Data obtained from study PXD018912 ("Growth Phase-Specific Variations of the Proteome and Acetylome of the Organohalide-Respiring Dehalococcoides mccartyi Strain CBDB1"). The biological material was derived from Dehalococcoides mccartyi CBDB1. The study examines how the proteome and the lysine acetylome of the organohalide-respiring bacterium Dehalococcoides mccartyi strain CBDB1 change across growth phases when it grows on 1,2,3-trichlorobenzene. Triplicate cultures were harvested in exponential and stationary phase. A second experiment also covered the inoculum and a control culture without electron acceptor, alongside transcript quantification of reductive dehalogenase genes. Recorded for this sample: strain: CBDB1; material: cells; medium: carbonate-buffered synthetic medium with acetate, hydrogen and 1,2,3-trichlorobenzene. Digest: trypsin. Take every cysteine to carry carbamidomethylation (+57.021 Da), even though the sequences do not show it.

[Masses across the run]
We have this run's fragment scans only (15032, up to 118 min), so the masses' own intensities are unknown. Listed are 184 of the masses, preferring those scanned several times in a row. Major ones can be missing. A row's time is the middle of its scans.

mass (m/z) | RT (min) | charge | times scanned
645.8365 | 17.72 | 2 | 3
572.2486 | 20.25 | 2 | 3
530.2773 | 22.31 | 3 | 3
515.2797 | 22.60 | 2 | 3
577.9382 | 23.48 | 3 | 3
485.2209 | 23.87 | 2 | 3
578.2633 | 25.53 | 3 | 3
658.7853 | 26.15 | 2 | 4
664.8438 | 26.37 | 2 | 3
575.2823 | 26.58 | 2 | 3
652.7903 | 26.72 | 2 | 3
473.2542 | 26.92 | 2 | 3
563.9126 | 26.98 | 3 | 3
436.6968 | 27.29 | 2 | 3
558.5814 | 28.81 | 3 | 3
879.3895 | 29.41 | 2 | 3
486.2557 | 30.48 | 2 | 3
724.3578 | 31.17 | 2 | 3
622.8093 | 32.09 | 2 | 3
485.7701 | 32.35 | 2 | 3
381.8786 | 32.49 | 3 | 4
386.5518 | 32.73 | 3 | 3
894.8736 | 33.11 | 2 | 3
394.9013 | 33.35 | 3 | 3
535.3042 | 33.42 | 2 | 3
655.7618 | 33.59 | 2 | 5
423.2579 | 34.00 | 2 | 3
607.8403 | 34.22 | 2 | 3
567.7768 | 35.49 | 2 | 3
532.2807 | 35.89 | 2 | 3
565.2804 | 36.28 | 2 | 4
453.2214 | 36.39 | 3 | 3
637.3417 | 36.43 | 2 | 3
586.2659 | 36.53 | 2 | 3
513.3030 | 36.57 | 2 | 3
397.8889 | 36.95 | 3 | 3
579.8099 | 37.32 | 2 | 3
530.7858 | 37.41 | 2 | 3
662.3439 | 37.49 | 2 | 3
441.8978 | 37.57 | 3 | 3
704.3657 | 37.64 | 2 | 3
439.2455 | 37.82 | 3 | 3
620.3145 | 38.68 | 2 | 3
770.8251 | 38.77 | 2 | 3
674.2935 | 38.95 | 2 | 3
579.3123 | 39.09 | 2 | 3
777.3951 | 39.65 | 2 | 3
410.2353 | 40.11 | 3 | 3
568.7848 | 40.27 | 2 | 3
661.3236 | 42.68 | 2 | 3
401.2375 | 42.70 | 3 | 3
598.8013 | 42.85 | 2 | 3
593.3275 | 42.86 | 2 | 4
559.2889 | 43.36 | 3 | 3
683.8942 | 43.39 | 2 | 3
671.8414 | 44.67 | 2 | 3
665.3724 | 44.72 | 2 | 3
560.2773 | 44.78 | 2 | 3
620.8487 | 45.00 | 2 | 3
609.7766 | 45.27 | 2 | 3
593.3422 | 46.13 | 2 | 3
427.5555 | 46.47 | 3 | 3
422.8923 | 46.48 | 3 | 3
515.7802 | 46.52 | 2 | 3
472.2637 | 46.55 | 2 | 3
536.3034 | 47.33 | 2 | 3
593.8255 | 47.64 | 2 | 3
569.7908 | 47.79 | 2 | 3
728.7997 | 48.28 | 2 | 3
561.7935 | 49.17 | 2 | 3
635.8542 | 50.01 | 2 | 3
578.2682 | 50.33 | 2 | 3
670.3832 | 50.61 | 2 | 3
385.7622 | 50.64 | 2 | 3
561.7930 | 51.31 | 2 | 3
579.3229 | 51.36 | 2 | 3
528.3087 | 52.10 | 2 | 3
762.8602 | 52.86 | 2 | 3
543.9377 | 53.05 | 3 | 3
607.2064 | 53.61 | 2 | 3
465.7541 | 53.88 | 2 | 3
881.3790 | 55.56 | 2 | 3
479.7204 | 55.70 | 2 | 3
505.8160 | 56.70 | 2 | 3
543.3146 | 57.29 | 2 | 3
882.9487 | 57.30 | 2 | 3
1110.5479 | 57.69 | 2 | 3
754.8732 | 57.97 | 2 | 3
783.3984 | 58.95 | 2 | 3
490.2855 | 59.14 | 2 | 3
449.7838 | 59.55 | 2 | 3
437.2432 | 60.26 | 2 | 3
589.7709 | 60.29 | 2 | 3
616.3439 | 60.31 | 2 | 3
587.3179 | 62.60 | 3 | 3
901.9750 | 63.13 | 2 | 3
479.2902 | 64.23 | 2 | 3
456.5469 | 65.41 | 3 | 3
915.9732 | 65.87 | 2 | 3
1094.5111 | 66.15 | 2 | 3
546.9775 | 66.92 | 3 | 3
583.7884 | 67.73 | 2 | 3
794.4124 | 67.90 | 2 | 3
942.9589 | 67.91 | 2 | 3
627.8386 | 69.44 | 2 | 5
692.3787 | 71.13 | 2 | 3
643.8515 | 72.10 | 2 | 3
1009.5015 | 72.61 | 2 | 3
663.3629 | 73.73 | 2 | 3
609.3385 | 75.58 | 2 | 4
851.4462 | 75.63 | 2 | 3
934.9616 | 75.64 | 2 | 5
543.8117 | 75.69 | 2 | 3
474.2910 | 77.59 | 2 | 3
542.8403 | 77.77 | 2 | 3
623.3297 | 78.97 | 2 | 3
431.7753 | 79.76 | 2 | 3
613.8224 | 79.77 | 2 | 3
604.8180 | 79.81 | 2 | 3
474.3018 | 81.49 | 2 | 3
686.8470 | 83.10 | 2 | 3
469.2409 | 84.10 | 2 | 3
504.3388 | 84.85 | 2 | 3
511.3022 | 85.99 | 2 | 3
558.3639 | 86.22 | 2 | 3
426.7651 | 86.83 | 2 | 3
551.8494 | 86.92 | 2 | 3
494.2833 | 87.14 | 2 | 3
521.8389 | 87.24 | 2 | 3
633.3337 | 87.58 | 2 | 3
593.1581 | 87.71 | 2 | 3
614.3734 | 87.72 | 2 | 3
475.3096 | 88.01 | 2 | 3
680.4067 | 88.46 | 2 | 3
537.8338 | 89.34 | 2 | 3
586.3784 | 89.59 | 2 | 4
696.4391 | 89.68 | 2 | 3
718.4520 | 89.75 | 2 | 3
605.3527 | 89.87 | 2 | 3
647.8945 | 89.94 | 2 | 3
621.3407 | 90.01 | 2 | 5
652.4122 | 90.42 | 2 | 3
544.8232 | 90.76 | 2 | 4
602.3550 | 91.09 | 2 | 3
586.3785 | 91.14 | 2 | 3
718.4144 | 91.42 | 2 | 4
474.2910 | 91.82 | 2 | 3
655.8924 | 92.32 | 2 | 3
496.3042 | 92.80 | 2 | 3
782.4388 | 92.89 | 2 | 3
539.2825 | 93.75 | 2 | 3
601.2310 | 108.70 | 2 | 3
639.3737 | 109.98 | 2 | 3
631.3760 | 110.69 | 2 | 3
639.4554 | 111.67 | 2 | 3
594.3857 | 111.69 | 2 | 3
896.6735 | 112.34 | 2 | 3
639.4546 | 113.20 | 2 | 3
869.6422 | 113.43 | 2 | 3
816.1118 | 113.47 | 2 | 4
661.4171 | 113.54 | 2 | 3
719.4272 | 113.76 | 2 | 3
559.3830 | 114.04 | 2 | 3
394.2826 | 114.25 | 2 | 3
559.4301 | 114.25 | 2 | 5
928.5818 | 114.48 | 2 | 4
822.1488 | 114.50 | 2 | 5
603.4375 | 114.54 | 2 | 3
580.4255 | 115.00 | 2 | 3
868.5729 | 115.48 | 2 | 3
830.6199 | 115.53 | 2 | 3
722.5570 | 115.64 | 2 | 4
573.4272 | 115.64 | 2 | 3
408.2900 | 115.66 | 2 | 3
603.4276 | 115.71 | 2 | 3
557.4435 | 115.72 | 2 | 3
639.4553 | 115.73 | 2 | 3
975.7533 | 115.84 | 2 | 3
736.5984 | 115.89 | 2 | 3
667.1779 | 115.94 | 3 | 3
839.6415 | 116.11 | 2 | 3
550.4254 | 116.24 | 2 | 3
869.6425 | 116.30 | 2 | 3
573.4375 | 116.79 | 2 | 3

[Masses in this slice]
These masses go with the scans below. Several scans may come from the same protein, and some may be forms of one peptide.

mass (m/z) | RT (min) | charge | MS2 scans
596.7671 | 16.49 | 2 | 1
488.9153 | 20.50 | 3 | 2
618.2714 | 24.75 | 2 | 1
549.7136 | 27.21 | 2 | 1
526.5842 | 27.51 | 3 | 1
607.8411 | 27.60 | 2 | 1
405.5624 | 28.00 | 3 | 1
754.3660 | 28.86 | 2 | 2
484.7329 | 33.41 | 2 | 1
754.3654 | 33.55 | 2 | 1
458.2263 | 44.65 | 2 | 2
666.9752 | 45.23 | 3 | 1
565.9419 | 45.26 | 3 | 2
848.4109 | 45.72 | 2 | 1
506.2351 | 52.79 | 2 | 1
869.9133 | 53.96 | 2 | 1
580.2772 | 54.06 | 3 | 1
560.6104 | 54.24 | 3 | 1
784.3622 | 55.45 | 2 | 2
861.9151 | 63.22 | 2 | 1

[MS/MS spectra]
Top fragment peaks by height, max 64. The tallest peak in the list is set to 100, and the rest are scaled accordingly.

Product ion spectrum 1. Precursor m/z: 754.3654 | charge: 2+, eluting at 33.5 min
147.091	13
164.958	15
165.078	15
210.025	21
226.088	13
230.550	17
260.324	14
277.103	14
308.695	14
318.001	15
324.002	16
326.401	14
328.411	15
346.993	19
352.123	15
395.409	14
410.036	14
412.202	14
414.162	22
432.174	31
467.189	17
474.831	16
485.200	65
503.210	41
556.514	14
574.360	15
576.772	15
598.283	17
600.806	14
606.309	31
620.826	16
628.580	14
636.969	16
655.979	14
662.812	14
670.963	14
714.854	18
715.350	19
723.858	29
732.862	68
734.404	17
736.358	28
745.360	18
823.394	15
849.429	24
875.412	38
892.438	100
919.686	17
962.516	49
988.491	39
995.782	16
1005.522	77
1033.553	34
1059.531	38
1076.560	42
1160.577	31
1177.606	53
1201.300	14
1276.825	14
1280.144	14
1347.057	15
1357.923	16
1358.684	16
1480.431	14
Peptide: DSQTAIDK(carb)ADTTAK
Probability: 25%
Also possible: DSQTAIDKADTTAK(carb) (prob. 10%)
The fragments leave the site open.
From: Conserved domain protein (cbdbA1024, A0A916KMN4), if the peptide is right
Fragment assignments for the leading candidate:
mz,ion
606.309,y6
892.438,y8
1005.522,y9
1076.560,y10
1177.606,y11
432.174,b4
503.210,b5
875.412,y8-NH3
988.491,y9-NH3
1059.531,y10-NH3
1160.577,y11-NH3
414.162,b4-H2O
485.200,b5-H2O
598.283,b6-H2O
745.360,prec-H2O^2

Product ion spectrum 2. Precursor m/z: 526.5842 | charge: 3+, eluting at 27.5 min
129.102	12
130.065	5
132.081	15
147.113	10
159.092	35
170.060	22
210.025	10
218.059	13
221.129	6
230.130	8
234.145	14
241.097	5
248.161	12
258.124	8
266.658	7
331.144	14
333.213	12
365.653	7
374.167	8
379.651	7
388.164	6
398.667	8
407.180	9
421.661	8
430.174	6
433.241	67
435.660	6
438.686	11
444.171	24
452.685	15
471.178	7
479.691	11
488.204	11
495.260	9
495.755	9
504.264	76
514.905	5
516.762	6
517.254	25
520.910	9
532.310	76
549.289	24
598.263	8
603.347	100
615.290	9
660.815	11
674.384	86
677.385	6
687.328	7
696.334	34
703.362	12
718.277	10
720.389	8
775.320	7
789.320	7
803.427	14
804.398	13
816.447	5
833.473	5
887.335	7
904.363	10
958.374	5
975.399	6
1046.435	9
Peptide: WAKDNCEAAVGQTK
Probability: 99%
From: Conserved domain protein (cbdbA1024, A0A916KMN4)
Fragment assignments:
mz,ion
147.113,y1
248.161,y2
433.241,y4
532.310,y5
266.658,y5^2
603.347,y6
674.384,y7
803.427,y8
660.815,y12^2
696.334,y13^2
258.124,b2
615.290,b5
775.320,b6
388.164,b6^2
904.363,b7
452.685,b7^2
975.399,b8
488.204,b8^2
1046.435,b9
129.102,y1-H2O
687.328,y13-H2O^2
598.263,b5-NH3
379.651,b6-NH3^2
887.335,b7-NH3
444.171,b7-NH3^2
958.374,b8-NH3
479.691,b8-NH3^2
230.130,a2
520.910,prec-NH3^3
159.092,W immonium

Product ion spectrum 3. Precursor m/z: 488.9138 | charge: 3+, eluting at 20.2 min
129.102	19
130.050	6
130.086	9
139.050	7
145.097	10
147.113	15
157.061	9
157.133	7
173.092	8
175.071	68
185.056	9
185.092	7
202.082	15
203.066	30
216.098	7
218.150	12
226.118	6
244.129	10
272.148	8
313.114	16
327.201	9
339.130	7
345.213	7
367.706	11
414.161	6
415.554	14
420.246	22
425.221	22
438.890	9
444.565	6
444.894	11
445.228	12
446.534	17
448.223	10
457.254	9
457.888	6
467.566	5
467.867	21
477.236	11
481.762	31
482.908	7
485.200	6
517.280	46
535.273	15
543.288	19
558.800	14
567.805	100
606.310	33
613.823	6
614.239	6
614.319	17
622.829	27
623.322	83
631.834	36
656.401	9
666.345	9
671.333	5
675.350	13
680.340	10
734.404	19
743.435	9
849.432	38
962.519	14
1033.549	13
Peptide: DSQTAIDKADTTAK
Probability: 90%
From: Conserved domain protein (cbdbA1024, A0A916KMN4)
Fragment assignments:
mz,ion
147.113,y1
218.150,y2
420.246,y4
535.273,y5
606.310,y6
734.404,y7
367.706,y7^2
849.432,y8
425.221,y8^2
962.519,y9
481.762,y9^2
1033.549,y10
517.280,y10^2
567.805,y11^2
631.834,y12^2
675.350,y13^2
203.066,b2
129.102,y1-H2O
130.086,y1-NH3
558.800,y11-H2O^2
622.829,y12-H2O^2
623.322,y12-NH3^2
666.345,y13-H2O^2
185.056,b2-H2O
313.114,b3-H2O
414.161,b4-H2O
485.200,b5-H2O
175.071,a2
482.908,prec-H2O^3
145.097,int(TA-CO)
173.092,int(TA)
216.098,int(SQ)
244.129,int(DK)

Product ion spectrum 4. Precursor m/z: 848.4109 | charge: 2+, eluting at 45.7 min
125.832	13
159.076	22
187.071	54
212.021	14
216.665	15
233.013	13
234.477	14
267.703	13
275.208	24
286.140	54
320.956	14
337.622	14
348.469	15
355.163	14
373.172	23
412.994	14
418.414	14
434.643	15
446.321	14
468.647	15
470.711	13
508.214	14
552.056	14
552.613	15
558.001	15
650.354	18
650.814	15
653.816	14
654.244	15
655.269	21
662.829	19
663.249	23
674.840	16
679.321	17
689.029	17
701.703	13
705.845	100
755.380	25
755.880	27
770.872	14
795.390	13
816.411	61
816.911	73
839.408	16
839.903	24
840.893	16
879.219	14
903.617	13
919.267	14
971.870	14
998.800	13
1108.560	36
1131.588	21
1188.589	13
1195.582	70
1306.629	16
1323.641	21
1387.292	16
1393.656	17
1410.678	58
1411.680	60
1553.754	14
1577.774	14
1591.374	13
Peptide: DAVSQSDETIDM(ox)LKK
Probability: 99%
From: Conserved domain protein (cbdbA1024, A0A916KMN4)
Fragment assignments:
mz,ion
275.208,y2
650.354,y5
1108.560,y9
1195.582,y10
1323.641,y11
1410.678,y12
705.845,y12^2
755.380,y13^2
187.071,b2
286.140,b3
373.172,b4
1131.588,y10-CH4SO
1306.629,y11-NH3
653.816,y11-NH3^2
1393.656,y12-NH3
355.163,b4-H2O
159.076,a2
816.411,prec-CH4SO^2
839.408,prec-H2O^2
839.903,prec-NH3^2
755.880,y13^2+i
816.911,prec-CH4SO^2+i
1411.680,y12+i

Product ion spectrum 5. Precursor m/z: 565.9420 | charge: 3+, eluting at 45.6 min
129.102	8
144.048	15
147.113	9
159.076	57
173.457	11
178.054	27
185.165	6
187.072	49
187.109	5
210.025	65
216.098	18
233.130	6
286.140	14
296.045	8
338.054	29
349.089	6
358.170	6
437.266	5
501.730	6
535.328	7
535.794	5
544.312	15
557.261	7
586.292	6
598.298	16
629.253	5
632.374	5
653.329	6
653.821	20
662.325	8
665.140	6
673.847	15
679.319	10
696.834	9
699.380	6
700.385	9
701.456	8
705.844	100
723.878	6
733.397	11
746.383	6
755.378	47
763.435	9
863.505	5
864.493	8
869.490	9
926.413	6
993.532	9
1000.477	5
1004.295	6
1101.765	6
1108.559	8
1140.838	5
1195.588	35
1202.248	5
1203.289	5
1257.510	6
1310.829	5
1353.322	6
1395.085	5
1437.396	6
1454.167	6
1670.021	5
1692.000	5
The same neutral mass as scan 4, at another charge and at about the same time. Shared peaks include scan 4's b2, b3, y9, y10, y12^2 and y13^2.
Peptide: DAVSQSDETIDM(ox)LKK
Probability: 99%
From: Conserved domain protein (cbdbA1024, A0A916KMN4)
Fragment assignments:
mz,ion
147.113,y1
535.328,y4
763.435,y6
864.493,y7
993.532,y8
1108.559,y9
1195.588,y10
598.298,y10^2
662.325,y11^2
705.844,y12^2
755.378,y13^2
187.072,b2
286.140,b3
129.102,y1-H2O
653.329,y11-H2O^2
653.821,y11-NH3^2
673.847,y12-CH4SO^2
696.834,y12-H2O^2
159.076,a2
187.109,int(VS)
216.098,int(SQ)

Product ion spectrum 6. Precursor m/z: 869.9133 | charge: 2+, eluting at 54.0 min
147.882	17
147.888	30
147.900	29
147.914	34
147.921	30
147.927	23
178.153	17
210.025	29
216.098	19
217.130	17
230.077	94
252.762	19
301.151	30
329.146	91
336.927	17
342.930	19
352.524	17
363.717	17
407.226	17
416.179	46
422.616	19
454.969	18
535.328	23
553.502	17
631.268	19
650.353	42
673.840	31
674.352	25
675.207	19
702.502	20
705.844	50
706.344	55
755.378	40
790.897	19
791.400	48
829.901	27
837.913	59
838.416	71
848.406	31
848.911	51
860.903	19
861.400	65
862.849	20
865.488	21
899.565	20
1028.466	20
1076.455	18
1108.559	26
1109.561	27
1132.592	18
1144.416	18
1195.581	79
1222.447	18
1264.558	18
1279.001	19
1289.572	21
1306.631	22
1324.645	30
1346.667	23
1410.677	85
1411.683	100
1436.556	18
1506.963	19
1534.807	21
Compared with scan 4, this peptide measures about 43.00 Da heavier. Shared peaks include scan 4's y5, y9, y10, y12, y12^2 and y13^2. Shifted by that mass: scan 4's b2 to 230.077, b3 to 329.146, b4 to 416.179.
Peptide: (carb)-DAVSQSDETIDM(ox)LKK
Probability: 85%
From: Conserved domain protein (cbdbA1024, A0A916KMN4)
Fragment assignments:
mz,ion
535.328,y4
650.353,y5
1108.559,y9
1195.581,y10
1410.677,y12
705.844,y12^2
755.378,y13^2
790.897,y14^2
230.077,b2
329.146,b3
416.179,b4
631.268,b6
1306.631,y11-NH3
673.840,y12-CH4SO^2
301.151,a3
837.913,prec-CH4SO^2
860.903,prec-H2O^2
861.400,prec-NH3^2
706.344,y12^2+i
838.416,prec-CH4SO^2+i
1109.561,y9+i
1411.683,y12+i

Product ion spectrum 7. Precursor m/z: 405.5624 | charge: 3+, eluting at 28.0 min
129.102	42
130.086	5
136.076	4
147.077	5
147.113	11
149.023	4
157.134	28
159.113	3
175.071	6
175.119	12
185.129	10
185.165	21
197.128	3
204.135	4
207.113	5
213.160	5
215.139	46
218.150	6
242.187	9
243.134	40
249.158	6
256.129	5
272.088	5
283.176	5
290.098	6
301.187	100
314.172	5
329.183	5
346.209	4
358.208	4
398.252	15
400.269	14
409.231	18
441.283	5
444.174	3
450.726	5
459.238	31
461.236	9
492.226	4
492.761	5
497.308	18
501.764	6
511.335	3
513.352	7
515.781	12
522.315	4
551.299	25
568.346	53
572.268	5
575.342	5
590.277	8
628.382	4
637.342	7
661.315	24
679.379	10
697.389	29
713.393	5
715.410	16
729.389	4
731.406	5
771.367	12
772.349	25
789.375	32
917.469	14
Peptide: IALKQAEDQAK
Probability: 99%
From: Conserved domain protein (cbdbA1024, A0A916KMN4)
Fragment assignments:
mz,ion
147.113,y1
218.150,y2
346.209,y3
461.236,y4
590.277,y5
661.315,y6
789.375,y7
917.469,y8
459.238,y8^2
515.781,y9^2
551.299,y10^2
185.129,b2
129.102,y1-H2O
130.086,y1-NH3
329.183,y3-NH3
572.268,y5-H2O
771.367,y7-H2O
772.349,y7-NH3
450.726,y8-NH3^2
157.134,a2
441.283,int(ALKQ)
444.174,int(QAED)

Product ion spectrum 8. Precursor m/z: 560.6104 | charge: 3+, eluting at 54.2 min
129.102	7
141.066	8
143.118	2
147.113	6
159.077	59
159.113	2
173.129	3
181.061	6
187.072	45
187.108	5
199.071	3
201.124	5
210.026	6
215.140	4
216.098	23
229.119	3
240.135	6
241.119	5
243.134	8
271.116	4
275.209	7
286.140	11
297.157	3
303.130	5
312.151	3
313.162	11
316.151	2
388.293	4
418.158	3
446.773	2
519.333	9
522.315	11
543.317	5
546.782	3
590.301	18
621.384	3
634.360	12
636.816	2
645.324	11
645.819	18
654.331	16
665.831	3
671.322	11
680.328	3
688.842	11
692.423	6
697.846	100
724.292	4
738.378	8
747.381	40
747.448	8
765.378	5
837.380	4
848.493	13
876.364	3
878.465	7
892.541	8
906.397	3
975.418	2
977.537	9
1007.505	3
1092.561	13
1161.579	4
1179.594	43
Against scan 5, this peptide measures about 15.99 Da lighter. Shared peaks include scan 5's b2, b3 and y1. Shifted by that mass: scan 5's y4 to 519.333, y6 to 747.448, y7 to 848.493, y8 to 977.537, y9 to 1092.561.
Peptide: DAVSQSDETIDMLKK
Probability: 99%
From: Conserved domain protein (cbdbA1024, A0A916KMN4)
Fragment assignments:
mz,ion
147.113,y1
275.209,y2
388.293,y3
519.333,y4
634.360,y5
747.448,y6
848.493,y7
977.537,y8
1092.561,y9
546.782,y9^2
1179.594,y10
590.301,y10^2
654.331,y11^2
697.846,y12^2
747.381,y13^2
187.072,b2
286.140,b3
129.102,y1-H2O
1161.579,y10-H2O
645.324,y11-H2O^2
645.819,y11-NH3^2
688.842,y12-H2O^2
738.378,y13-H2O^2
159.077,a2
159.113,int(VS-CO)
187.108,int(VS)
201.124,int(ID-CO)
215.140,int(TI)
216.098,int(SQ)
229.119,int(ID)
303.130,int(SQS)
418.158,int(SQSD)

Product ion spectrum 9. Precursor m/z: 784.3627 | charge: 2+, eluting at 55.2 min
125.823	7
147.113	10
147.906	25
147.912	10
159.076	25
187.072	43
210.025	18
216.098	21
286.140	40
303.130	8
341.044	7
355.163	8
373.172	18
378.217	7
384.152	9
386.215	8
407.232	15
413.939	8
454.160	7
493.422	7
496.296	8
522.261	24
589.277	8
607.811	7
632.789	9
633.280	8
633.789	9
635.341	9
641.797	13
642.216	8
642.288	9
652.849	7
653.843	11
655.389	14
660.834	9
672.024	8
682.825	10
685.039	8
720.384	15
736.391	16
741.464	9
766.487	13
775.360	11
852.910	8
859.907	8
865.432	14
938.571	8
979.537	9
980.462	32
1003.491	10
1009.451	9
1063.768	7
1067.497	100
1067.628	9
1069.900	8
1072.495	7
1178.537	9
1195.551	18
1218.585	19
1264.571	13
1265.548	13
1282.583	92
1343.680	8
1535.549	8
Relative to scan 5, the neutral mass is about 128.09 Da lighter. Shared peaks include scan 5's b2, b3 and y1. Moved by the same mass: scan 5's y4 to 407.232 (y3 here), y6 to 635.341 (y5 here), y7 to 736.391 (y6 here), y8 to 865.432 (y7 here), y9 to 980.462 (y8 here).
Peptide: DAVSQSDETIDM(ox)LK
Probability: 99%
From: Conserved domain protein (cbdbA1024, A0A916KMN4)
Fragment assignments:
mz,ion
147.113,y1
407.232,y3
522.261,y4
635.341,y5
736.391,y6
865.432,y7
980.462,y8
1067.497,y9
1195.551,y10
1282.583,y11
641.797,y11^2
187.072,b2
286.140,b3
373.172,b4
1003.491,y9-CH4SO
589.277,y10-H2O^2
1218.585,y11-CH4SO
1264.571,y11-H2O
1265.548,y11-NH3
632.789,y11-H2O^2
633.280,y11-NH3^2
355.163,b4-H2O
159.076,a2
775.360,prec-H2O^2
216.098,int(SQ)
303.130,int(SQS)

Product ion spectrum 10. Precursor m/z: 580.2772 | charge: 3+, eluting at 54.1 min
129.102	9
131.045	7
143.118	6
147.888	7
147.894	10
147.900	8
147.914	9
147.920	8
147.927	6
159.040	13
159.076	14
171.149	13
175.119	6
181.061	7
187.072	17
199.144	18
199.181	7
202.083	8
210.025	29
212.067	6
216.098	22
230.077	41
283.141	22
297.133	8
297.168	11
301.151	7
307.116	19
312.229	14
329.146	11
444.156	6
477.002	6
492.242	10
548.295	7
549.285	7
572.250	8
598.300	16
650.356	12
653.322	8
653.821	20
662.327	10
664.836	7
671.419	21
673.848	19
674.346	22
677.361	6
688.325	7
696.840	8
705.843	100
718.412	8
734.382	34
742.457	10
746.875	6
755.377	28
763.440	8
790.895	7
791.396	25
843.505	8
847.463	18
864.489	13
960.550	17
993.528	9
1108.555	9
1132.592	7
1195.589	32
The same neutral mass as scan 6, at another charge and at about the same time. The peaks in common include scan 6's b2, b3, y5, y9, y10, y12^2, y13^2 and y14^2.
Peptide: (carb)-DAVSQSDETIDM(ox)LKK
Probability: 85%
From: Conserved domain protein (cbdbA1024, A0A916KMN4)
Fragment assignments:
mz,ion
650.356,y5
763.440,y6
864.489,y7
993.528,y8
1108.555,y9
1195.589,y10
598.300,y10^2
662.327,y11^2
705.843,y12^2
755.377,y13^2
790.895,y14^2
159.040,b1
230.077,b2
329.146,b3
129.102,y1-H2O
847.463,y7-NH3
653.322,y11-H2O^2
653.821,y11-NH3^2
673.848,y12-CH4SO^2
696.840,y12-H2O^2
212.067,b2-H2O
131.045,a1
202.083,a2
301.151,a3
216.098,int(SQ)
674.346,y12-CH4SO^2+i

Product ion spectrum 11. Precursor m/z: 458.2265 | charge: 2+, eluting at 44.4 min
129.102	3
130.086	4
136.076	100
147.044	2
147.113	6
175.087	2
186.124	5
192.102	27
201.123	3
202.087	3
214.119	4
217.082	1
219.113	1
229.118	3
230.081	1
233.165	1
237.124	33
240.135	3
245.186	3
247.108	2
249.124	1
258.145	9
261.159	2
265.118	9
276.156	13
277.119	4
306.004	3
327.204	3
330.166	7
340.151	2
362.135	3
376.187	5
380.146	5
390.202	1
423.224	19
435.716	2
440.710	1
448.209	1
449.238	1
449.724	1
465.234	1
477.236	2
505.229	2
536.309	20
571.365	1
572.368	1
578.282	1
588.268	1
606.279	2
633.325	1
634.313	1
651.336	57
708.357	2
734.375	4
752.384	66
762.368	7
Peptide: YTDLFEK
Probability: 99%
From: Conserved domain protein (cbdbA1024, A0A916KMN4)
Fragment assignments:
mz,ion
147.113,y1
276.156,y2
423.224,y3
536.309,y4
651.336,y5
752.384,y6
265.118,b2
380.146,b3
129.102,y1-H2O
130.086,y1-NH3
258.145,y2-H2O
633.325,y5-H2O
634.313,y5-NH3
734.375,y6-H2O
247.108,b2-H2O
362.135,b3-H2O
237.124,a2
201.123,int(DL-CO)
217.082,int(TD)
229.118,int(DL)
233.165,int(LF-CO)
249.124,int(FE-CO)
261.159,int(LF)
277.119,int(FE)
330.166,int(TDL)
376.187,int(DLF)
390.202,int(LFE)
477.236,int(TDLF)
505.229,int(DLFE)
136.076,Y immonium

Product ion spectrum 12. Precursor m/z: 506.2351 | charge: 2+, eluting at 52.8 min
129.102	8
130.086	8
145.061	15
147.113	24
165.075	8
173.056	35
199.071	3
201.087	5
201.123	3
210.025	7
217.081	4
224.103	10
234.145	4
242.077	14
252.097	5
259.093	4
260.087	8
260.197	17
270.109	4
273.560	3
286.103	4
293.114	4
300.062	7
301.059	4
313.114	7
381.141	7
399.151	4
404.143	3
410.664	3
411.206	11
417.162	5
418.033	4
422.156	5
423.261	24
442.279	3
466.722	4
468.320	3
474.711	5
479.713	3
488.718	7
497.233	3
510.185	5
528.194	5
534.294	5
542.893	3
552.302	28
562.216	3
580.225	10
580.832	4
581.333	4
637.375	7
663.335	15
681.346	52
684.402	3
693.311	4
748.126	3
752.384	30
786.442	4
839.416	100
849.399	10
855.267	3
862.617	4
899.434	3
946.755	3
Peptide: (carb)-ESAEEYLK
Probability: 90%
From: Conserved domain protein (cbdbA1024, A0A916KMN4)
Fragment assignments:
mz,ion
147.113,y1
260.197,y2
423.261,y3
552.302,y4
681.346,y5
752.384,y6
839.416,y7
173.056,b1
260.087,b2
129.102,y1-H2O
130.086,y1-NH3
534.294,y4-H2O
663.335,y5-H2O
411.206,y7-H2O^2
242.077,b2-H2O
313.114,b3-H2O
145.061,a1
497.233,prec-H2O^2
201.087,int(AE)
259.093,int(EE)
293.114,int(EY)
404.143,int(EEY-H2O)
417.162,int(SAEE)
422.156,int(EEY)

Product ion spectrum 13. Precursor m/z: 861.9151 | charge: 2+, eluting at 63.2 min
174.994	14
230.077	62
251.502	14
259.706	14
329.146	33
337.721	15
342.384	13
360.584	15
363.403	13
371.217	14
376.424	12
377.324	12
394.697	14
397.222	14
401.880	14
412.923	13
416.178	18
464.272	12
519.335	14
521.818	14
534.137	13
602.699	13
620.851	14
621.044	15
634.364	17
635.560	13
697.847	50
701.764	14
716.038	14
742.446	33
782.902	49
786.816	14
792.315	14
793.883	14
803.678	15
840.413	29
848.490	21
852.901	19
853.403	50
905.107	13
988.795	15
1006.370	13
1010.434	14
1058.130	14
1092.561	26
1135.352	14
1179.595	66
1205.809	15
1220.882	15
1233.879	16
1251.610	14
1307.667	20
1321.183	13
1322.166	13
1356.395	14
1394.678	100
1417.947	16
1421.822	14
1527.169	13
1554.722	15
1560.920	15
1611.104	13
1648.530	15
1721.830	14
Compared with scan 10, the neutral mass is about 15.99 Da lighter. The peaks in common include that scan's b2 and b3. Moved by the same mass, divided by the ion's charge: that scan's y5 to 634.364, y7 to 848.490, y9 to 1092.561, y10 to 1179.595, y12^2 to 697.847.
Peptide: (carb)-DAVSQSDETIDMLKK
Probability: 85%
From: Conserved domain protein (cbdbA1024, A0A916KMN4)
Fragment assignments:
mz,ion
519.335,y4
634.364,y5
848.490,y7
1092.561,y9
1179.595,y10
1307.667,y11
1394.678,y12
697.847,y12^2
782.902,y14^2
230.077,b2
329.146,b3
416.178,b4
852.901,prec-H2O^2
853.403,prec-NH3^2

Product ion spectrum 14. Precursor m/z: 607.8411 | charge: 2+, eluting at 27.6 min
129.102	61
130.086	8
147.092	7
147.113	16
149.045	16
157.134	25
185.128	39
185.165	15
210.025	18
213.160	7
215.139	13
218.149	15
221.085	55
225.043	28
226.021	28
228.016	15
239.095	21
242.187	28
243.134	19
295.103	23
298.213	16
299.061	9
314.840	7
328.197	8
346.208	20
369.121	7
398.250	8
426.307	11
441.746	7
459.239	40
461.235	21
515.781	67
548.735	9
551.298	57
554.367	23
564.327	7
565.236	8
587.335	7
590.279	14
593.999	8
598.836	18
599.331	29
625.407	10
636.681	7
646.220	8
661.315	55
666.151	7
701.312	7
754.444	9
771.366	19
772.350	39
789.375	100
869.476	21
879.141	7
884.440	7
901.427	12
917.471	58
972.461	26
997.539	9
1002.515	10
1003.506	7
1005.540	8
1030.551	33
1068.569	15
The same neutral mass as scan 7, at another charge and at about the same time. Shared peaks include that scan's y4, y5, y6, y7, y8, y8^2, y9^2 and y10^2.
Peptide: IALKQAEDQAK
Probability: 99%
From: Conserved domain protein (cbdbA1024, A0A916KMN4)
Fragment assignments:
mz,ion
147.113,y1
218.149,y2
346.208,y3
461.235,y4
590.279,y5
661.315,y6
789.375,y7
917.471,y8
459.239,y8^2
1030.551,y9
515.781,y9^2
551.298,y10^2
185.128,b2
298.213,b3
426.307,b4
554.367,b5
625.407,b6
754.444,b7
869.476,b8
997.539,b9
1068.569,b10
129.102,y1-H2O
130.086,y1-NH3
328.197,y3-H2O
771.366,y7-H2O
772.350,y7-NH3
157.134,a2
598.836,prec-H2O^2
599.331,prec-NH3^2
242.187,int(LK)

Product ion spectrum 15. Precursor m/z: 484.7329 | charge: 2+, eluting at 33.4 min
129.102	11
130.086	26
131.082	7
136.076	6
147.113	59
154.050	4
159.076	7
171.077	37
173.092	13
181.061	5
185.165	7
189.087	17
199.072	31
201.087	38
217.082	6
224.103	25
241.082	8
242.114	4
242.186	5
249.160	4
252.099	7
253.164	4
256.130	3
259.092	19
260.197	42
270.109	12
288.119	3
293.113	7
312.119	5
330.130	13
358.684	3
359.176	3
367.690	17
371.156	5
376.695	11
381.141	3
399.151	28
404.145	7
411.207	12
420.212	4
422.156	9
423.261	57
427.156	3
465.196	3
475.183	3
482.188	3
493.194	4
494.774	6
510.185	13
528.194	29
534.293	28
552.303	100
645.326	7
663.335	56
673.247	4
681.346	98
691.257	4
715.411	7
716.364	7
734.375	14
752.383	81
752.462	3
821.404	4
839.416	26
Against scan 12, this peptide measures about 43.00 Da lighter. Shared peaks include scan 12's y1, y2, y3, y4, y5, y6 and y7. Moved by the same mass: that scan's b2 to 217.082.
Peptide: ESAEEYLK
Probability: 99%
From: Conserved domain protein (cbdbA1024, A0A916KMN4)
Fragment assignments:
mz,ion
147.113,y1
260.197,y2
423.261,y3
552.303,y4
681.346,y5
752.383,y6
376.695,y6^2
839.416,y7
420.212,y7^2
217.082,b2
288.119,b3
129.102,y1-H2O
130.086,y1-NH3
242.186,y2-H2O
534.293,y4-H2O
663.335,y5-H2O
734.375,y6-H2O
367.690,y6-H2O^2
821.404,y7-H2O
411.207,y7-H2O^2
199.072,b2-H2O
270.109,b3-H2O
399.151,b4-H2O
528.194,b5-H2O
691.257,b6-H2O
189.087,a2
131.082,int(SA-CO)
159.076,int(SA)
173.092,int(AE-CO)
201.087,int(AE)
241.082,int(EE-H2O)
259.092,int(EE)
293.113,int(EY)
312.119,int(AEE-H2O)
330.130,int(AEE)
404.145,int(EEY-H2O)
422.156,int(EEY)
493.194,int(AEEY)
136.076,Y immonium

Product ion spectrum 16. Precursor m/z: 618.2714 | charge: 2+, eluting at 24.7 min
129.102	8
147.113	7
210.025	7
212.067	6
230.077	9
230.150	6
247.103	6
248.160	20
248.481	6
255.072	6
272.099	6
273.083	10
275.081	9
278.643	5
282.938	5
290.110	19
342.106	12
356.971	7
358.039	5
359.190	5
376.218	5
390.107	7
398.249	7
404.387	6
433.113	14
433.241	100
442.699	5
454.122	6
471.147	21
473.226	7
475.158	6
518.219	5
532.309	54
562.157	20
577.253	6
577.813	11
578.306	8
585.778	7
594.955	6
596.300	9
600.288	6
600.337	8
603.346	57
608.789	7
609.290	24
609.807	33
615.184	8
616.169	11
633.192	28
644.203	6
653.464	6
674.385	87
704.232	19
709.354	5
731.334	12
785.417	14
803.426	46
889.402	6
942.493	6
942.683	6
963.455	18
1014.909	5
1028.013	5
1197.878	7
Relative to scan 2, this peptide measures about 342.20 Da lighter. Recurring here: scan 2's y1, y2, y4, y5, y6, y7 and y8. Shifted by that mass: scan 2's b5 to 273.083 (b2 here), b6 to 433.113 (b3 here), b7 to 562.157 (b4 here), b8 to 633.192 (b5 here), b9 to 704.232 (b6 here).
Peptide: (carb)-DNCEAAVGQTK
Probability: 90%
From: Conserved domain protein (cbdbA1024, A0A916KMN4)
Fragment assignments:
mz,ion
147.113,y1
248.160,y2
376.218,y3
433.241,y4
532.309,y5
603.346,y6
674.385,y7
803.426,y8
963.455,y9
273.083,b2
433.113,b3
562.157,b4
633.192,b5
704.232,b6
129.102,y1-H2O
230.150,y2-H2O
359.190,y3-NH3
785.417,y8-H2O
473.226,y9-H2O^2
255.072,b2-H2O
615.184,b5-H2O
616.169,b5-NH3
275.081,int(NC)
475.158,int(NCEA)

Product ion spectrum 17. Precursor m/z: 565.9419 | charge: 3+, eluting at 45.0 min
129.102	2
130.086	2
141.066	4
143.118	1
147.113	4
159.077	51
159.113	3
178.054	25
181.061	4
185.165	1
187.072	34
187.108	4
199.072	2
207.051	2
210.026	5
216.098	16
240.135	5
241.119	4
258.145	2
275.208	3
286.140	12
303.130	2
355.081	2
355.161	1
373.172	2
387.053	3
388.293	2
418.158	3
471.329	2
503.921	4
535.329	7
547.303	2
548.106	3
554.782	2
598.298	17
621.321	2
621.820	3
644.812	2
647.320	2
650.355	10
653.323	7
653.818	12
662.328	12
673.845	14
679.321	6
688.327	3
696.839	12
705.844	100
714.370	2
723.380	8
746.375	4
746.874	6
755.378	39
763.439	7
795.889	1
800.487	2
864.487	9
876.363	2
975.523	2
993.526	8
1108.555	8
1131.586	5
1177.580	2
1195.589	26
The same precursor as scan 5. The peaks in common include scan 5's y7, y8, y9, y10, y10^2, y11^2, y12^2 and y13^2.
Peptide: DAVSQSDETIDM(ox)LKK
Probability: 99%
From: Conserved domain protein (cbdbA1024, A0A916KMN4)
Fragment assignments:
mz,ion
147.113,y1
275.208,y2
388.293,y3
535.329,y4
650.355,y5
763.439,y6
864.487,y7
993.526,y8
1108.555,y9
554.782,y9^2
1195.589,y10
598.298,y10^2
662.328,y11^2
705.844,y12^2
755.378,y13^2
503.921,y13^3
187.072,b2
286.140,b3
373.172,b4
129.102,y1-H2O
130.086,y1-NH3
471.329,y4-CH4SO
800.487,y7-CH4SO
975.523,y8-H2O
1131.586,y10-CH4SO
1177.580,y10-H2O
653.323,y11-H2O^2
653.818,y11-NH3^2
673.845,y12-CH4SO^2
696.839,y12-H2O^2
723.380,y13-CH4SO^2
746.375,y13-H2O^2
355.161,b4-H2O
159.077,a2
258.145,a3
159.113,int(VS-CO)
187.108,int(VS)
216.098,int(SQ)
303.130,int(SQS)
418.158,int(SQSD)
746.874,y13-H2O^2+i

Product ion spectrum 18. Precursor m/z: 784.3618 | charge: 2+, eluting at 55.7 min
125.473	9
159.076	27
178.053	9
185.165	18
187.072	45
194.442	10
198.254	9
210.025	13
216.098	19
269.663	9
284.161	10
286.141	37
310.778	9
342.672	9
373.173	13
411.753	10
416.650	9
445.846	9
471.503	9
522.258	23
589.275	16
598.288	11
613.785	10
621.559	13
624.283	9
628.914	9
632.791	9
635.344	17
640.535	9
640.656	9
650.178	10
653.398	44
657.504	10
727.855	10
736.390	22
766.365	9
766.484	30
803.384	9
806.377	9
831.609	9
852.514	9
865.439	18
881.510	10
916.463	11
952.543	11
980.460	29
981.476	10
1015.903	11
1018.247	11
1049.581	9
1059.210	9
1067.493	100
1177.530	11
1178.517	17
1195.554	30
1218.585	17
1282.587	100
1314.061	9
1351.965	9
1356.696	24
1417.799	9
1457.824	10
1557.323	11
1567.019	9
The same precursor as scan 9. Recurring here: that scan's y4, y5, y6, y7, y8, y9, y10 and y11.
Peptide: DAVSQSDETIDM(ox)LK
Probability: 99%
From: Conserved domain protein (cbdbA1024, A0A916KMN4)
Fragment assignments:
mz,ion
522.258,y4
635.344,y5
736.390,y6
865.439,y7
980.460,y8
1067.493,y9
1195.554,y10
1282.587,y11
187.072,b2
286.141,b3
373.173,b4
916.463,y8-CH4SO
1178.517,y10-NH3
589.275,y10-H2O^2
1218.585,y11-CH4SO
632.791,y11-H2O^2
159.076,a2
216.098,int(SQ)

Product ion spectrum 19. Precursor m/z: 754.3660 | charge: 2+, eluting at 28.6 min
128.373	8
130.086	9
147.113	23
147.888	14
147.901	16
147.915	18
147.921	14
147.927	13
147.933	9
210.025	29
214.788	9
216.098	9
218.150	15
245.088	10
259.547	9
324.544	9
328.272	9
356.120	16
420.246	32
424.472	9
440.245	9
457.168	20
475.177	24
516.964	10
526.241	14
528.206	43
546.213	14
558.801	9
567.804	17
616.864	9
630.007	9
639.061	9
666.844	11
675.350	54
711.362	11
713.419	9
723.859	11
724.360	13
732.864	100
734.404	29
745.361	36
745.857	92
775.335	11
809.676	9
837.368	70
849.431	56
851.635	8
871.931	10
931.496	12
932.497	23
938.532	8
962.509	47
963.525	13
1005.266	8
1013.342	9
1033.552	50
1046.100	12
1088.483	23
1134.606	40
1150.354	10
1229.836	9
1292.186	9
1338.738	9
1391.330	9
Against scan 3, the neutral mass is about 43.00 Da heavier. Recurring here: scan 3's y2, y4, y7, y8, y9, y10, y11^2 and y13^2.
Peptide: (carb)-DSQTAIDKADTTAK
Probability: 80%
From: Conserved domain protein (cbdbA1024, A0A916KMN4), if the peptide is right
Fragment assignments:
mz,ion
147.113,y1
218.150,y2
420.246,y4
734.404,y7
849.431,y8
962.509,y9
1033.552,y10
1134.606,y11
567.804,y11^2
675.350,y13^2
475.177,b4
546.213,b5
1088.483,b10
130.086,y1-NH3
558.801,y11-H2O^2
356.120,b3-H2O
457.168,b4-H2O
528.206,b5-H2O
745.361,prec-H2O^2
745.857,prec-NH3^2
216.098,int(SQ)

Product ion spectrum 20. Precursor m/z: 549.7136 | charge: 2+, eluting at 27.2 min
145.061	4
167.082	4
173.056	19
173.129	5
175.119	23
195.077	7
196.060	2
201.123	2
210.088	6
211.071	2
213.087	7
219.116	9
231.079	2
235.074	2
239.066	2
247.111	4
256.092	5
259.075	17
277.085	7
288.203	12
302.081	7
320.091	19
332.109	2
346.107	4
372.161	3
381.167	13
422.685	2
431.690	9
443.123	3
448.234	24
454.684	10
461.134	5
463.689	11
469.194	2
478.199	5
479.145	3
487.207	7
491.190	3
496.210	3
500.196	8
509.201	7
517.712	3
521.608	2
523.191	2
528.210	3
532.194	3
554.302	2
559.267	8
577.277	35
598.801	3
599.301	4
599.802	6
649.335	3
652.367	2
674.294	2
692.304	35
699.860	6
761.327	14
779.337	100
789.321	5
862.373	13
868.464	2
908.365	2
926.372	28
Peptide: (carb)-EM(ox)SDECIR
Probability: 90%
From: Conserved domain protein (cbdbA1024, A0A916KMN4)
Fragment assignments:
mz,ion
175.119,y1
288.203,y2
448.234,y3
577.277,y4
692.304,y5
779.337,y6
926.372,y7
463.689,y7^2
173.056,b1
320.091,b2
559.267,y4-H2O
674.294,y5-H2O
761.327,y6-H2O
381.167,y6-H2O^2
862.373,y7-CH4SO
908.365,y7-H2O
431.690,y7-CH4SO^2
454.684,y7-H2O^2
256.092,b2-CH4SO
302.081,b2-H2O
145.061,a1
517.712,prec-CH4SO^2
235.074,int(M(ox)S)
332.109,int(SDE)
479.145,int(M(ox)SDE)

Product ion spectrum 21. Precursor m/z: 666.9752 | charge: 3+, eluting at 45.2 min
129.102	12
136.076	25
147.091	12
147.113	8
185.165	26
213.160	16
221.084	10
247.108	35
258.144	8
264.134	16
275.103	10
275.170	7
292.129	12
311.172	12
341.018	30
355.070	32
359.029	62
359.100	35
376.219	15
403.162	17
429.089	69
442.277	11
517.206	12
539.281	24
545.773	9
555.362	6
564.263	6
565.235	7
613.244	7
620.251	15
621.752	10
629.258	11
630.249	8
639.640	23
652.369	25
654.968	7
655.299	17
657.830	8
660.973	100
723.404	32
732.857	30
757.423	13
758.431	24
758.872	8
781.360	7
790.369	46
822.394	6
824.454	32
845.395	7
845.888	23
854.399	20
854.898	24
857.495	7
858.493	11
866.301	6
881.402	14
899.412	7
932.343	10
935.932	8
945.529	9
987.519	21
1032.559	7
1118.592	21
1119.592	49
Peptide: QYQDSM(ox)DKYTALYTQK
Probability: 99%
From: Conserved domain protein (cbdbA1024, A0A916KMN4)
Fragment assignments:
mz,ion
147.113,y1
275.170,y2
376.219,y3
539.281,y4
652.369,y5
723.404,y6
824.454,y7
987.519,y8
732.857,y12^2
790.369,y13^2
854.399,y14^2
935.932,y15^2
292.129,b2
129.102,y1-H2O
258.144,y2-NH3
781.360,y13-H2O^2
822.394,y14-CH4SO^2
845.395,y14-H2O^2
845.888,y14-NH3^2
275.103,b2-NH3
403.162,b3-NH3
517.206,b4-H2O
866.301,b7-H2O
630.249,b10-NH3^2
264.134,a2
660.973,prec-H2O^3
136.076,Y immonium
854.898,y14^2+i

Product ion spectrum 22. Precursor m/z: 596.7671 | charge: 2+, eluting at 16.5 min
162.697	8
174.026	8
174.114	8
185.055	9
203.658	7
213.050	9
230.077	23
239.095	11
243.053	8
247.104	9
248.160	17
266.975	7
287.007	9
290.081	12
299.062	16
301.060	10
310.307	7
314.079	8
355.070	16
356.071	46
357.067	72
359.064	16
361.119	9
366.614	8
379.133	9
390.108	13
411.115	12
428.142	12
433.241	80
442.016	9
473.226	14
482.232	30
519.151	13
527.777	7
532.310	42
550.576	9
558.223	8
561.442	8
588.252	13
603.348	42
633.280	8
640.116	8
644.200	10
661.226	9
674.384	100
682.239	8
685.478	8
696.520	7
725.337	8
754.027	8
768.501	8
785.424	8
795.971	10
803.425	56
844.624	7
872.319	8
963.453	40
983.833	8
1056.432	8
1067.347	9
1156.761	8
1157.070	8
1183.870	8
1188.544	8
Compared with scan 16, this peptide measures about 43.01 Da lighter. Shared peaks include that scan's y2, y4, y5, y6, y7, y8 and y9. Shifted by that mass: scan 16's b2 to 230.077, b3 to 390.108, b4 to 519.151, b6 to 661.226.
Peptide: DNCEAAVGQTK
Probability: 99%
From: Conserved domain protein (cbdbA1024, A0A916KMN4)
Fragment assignments:
mz,ion
248.160,y2
433.241,y4
532.310,y5
603.348,y6
674.384,y7
803.425,y8
963.453,y9
482.232,y9^2
230.077,b2
390.108,b3
519.151,b4
661.226,b6
473.226,y9-H2O^2
213.050,b2-NH3
644.200,b6-NH3
588.252,prec-NH3^2
290.081,int(CE)
361.119,int(CEA)

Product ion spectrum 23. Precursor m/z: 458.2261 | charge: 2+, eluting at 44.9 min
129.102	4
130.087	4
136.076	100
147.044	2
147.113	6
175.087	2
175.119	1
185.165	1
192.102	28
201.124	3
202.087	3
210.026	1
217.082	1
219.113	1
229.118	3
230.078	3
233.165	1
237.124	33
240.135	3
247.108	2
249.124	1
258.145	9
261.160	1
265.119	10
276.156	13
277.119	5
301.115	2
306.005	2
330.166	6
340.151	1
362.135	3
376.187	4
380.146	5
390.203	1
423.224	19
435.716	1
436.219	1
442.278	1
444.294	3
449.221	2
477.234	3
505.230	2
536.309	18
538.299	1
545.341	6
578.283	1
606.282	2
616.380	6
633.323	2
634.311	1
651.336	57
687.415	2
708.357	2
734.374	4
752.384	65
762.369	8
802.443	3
The same precursor as scan 11. Shared peaks include scan 11's b2, b3, y1, y2, y3, y4, y5 and y6.
Peptide: YTDLFEK
Probability: 99%
From: Conserved domain protein (cbdbA1024, A0A916KMN4)
Fragment assignments:
mz,ion
147.113,y1
276.156,y2
423.224,y3
536.309,y4
651.336,y5
752.384,y6
265.119,b2
380.146,b3
129.102,y1-H2O
130.087,y1-NH3
258.145,y2-H2O
633.323,y5-H2O
634.311,y5-NH3
734.374,y6-H2O
247.108,b2-H2O
362.135,b3-H2O
237.124,a2
449.221,prec-H2O^2
201.124,int(DL-CO)
217.082,int(TD)
229.118,int(DL)
233.165,int(LF-CO)
249.124,int(FE-CO)
261.160,int(LF)
277.119,int(FE)
330.166,int(TDL)
376.187,int(DLF)
390.203,int(LFE)
477.234,int(TDLF)
505.230,int(DLFE)
136.076,Y immonium

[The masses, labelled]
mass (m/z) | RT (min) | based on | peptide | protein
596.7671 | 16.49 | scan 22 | DNCEAAVGQTK | Conserved domain protein (A0A916KMN4)
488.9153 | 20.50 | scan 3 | DSQTAIDKADTTAK | Conserved domain protein (A0A916KMN4)
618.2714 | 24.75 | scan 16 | (carb)-DNCEAAVGQTK | Conserved domain protein (A0A916KMN4)
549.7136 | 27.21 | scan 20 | (carb)-EM(ox)SDECIR | Conserved domain protein (A0A916KMN4)
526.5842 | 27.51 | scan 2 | WAKDNCEAAVGQTK | Conserved domain protein (A0A916KMN4)
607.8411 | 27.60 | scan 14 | IALKQAEDQAK | Conserved domain protein (A0A916KMN4)
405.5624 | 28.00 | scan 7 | IALKQAEDQAK | Conserved domain protein (A0A916KMN4)
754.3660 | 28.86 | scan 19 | (carb)-DSQTAIDKADTTAK (uncertain) | Conserved domain protein (A0A916KMN4), if the peptide is right
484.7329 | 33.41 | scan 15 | ESAEEYLK | Conserved domain protein (A0A916KMN4)
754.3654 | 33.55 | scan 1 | DSQTAIDK(carb)ADTTAK (only a guess) | Conserved domain protein (A0A916KMN4), if the peptide is right
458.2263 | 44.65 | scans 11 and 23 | YTDLFEK | Conserved domain protein (A0A916KMN4)
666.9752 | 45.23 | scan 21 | QYQDSM(ox)DKYTALYTQK | Conserved domain protein (A0A916KMN4)
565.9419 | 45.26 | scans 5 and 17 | DAVSQSDETIDM(ox)LKK | Conserved domain protein (A0A916KMN4)
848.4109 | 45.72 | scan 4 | DAVSQSDETIDM(ox)LKK | Conserved domain protein (A0A916KMN4)
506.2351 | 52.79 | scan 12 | (carb)-ESAEEYLK | Conserved domain protein (A0A916KMN4)
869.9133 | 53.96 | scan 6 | (carb)-DAVSQSDETIDM(ox)LKK | Conserved domain protein (A0A916KMN4)
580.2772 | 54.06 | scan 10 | (carb)-DAVSQSDETIDM(ox)LKK | Conserved domain protein (A0A916KMN4)
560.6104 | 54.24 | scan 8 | DAVSQSDETIDMLKK | Conserved domain protein (A0A916KMN4)
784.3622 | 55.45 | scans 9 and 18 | DAVSQSDETIDM(ox)LK | Conserved domain protein (A0A916KMN4)
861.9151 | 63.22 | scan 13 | (carb)-DAVSQSDETIDMLKK | Conserved domain protein (A0A916KMN4)

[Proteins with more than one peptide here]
- Scans 2, 3, 4, 5, 6, 7, 8, 9, 10, 11, 12, 13, 14, 15, 16, 17, 18, 20, 21, 22 and 23: 10 peptides of Conserved domain protein (cbdbA1024, A0A916KMN4). These scans cover residues 11-18, 22-32, 44-73, 88-94, 105-118, 144-151 and 155-169 of its 441 residues. Scans 1 and 19 may belong here too.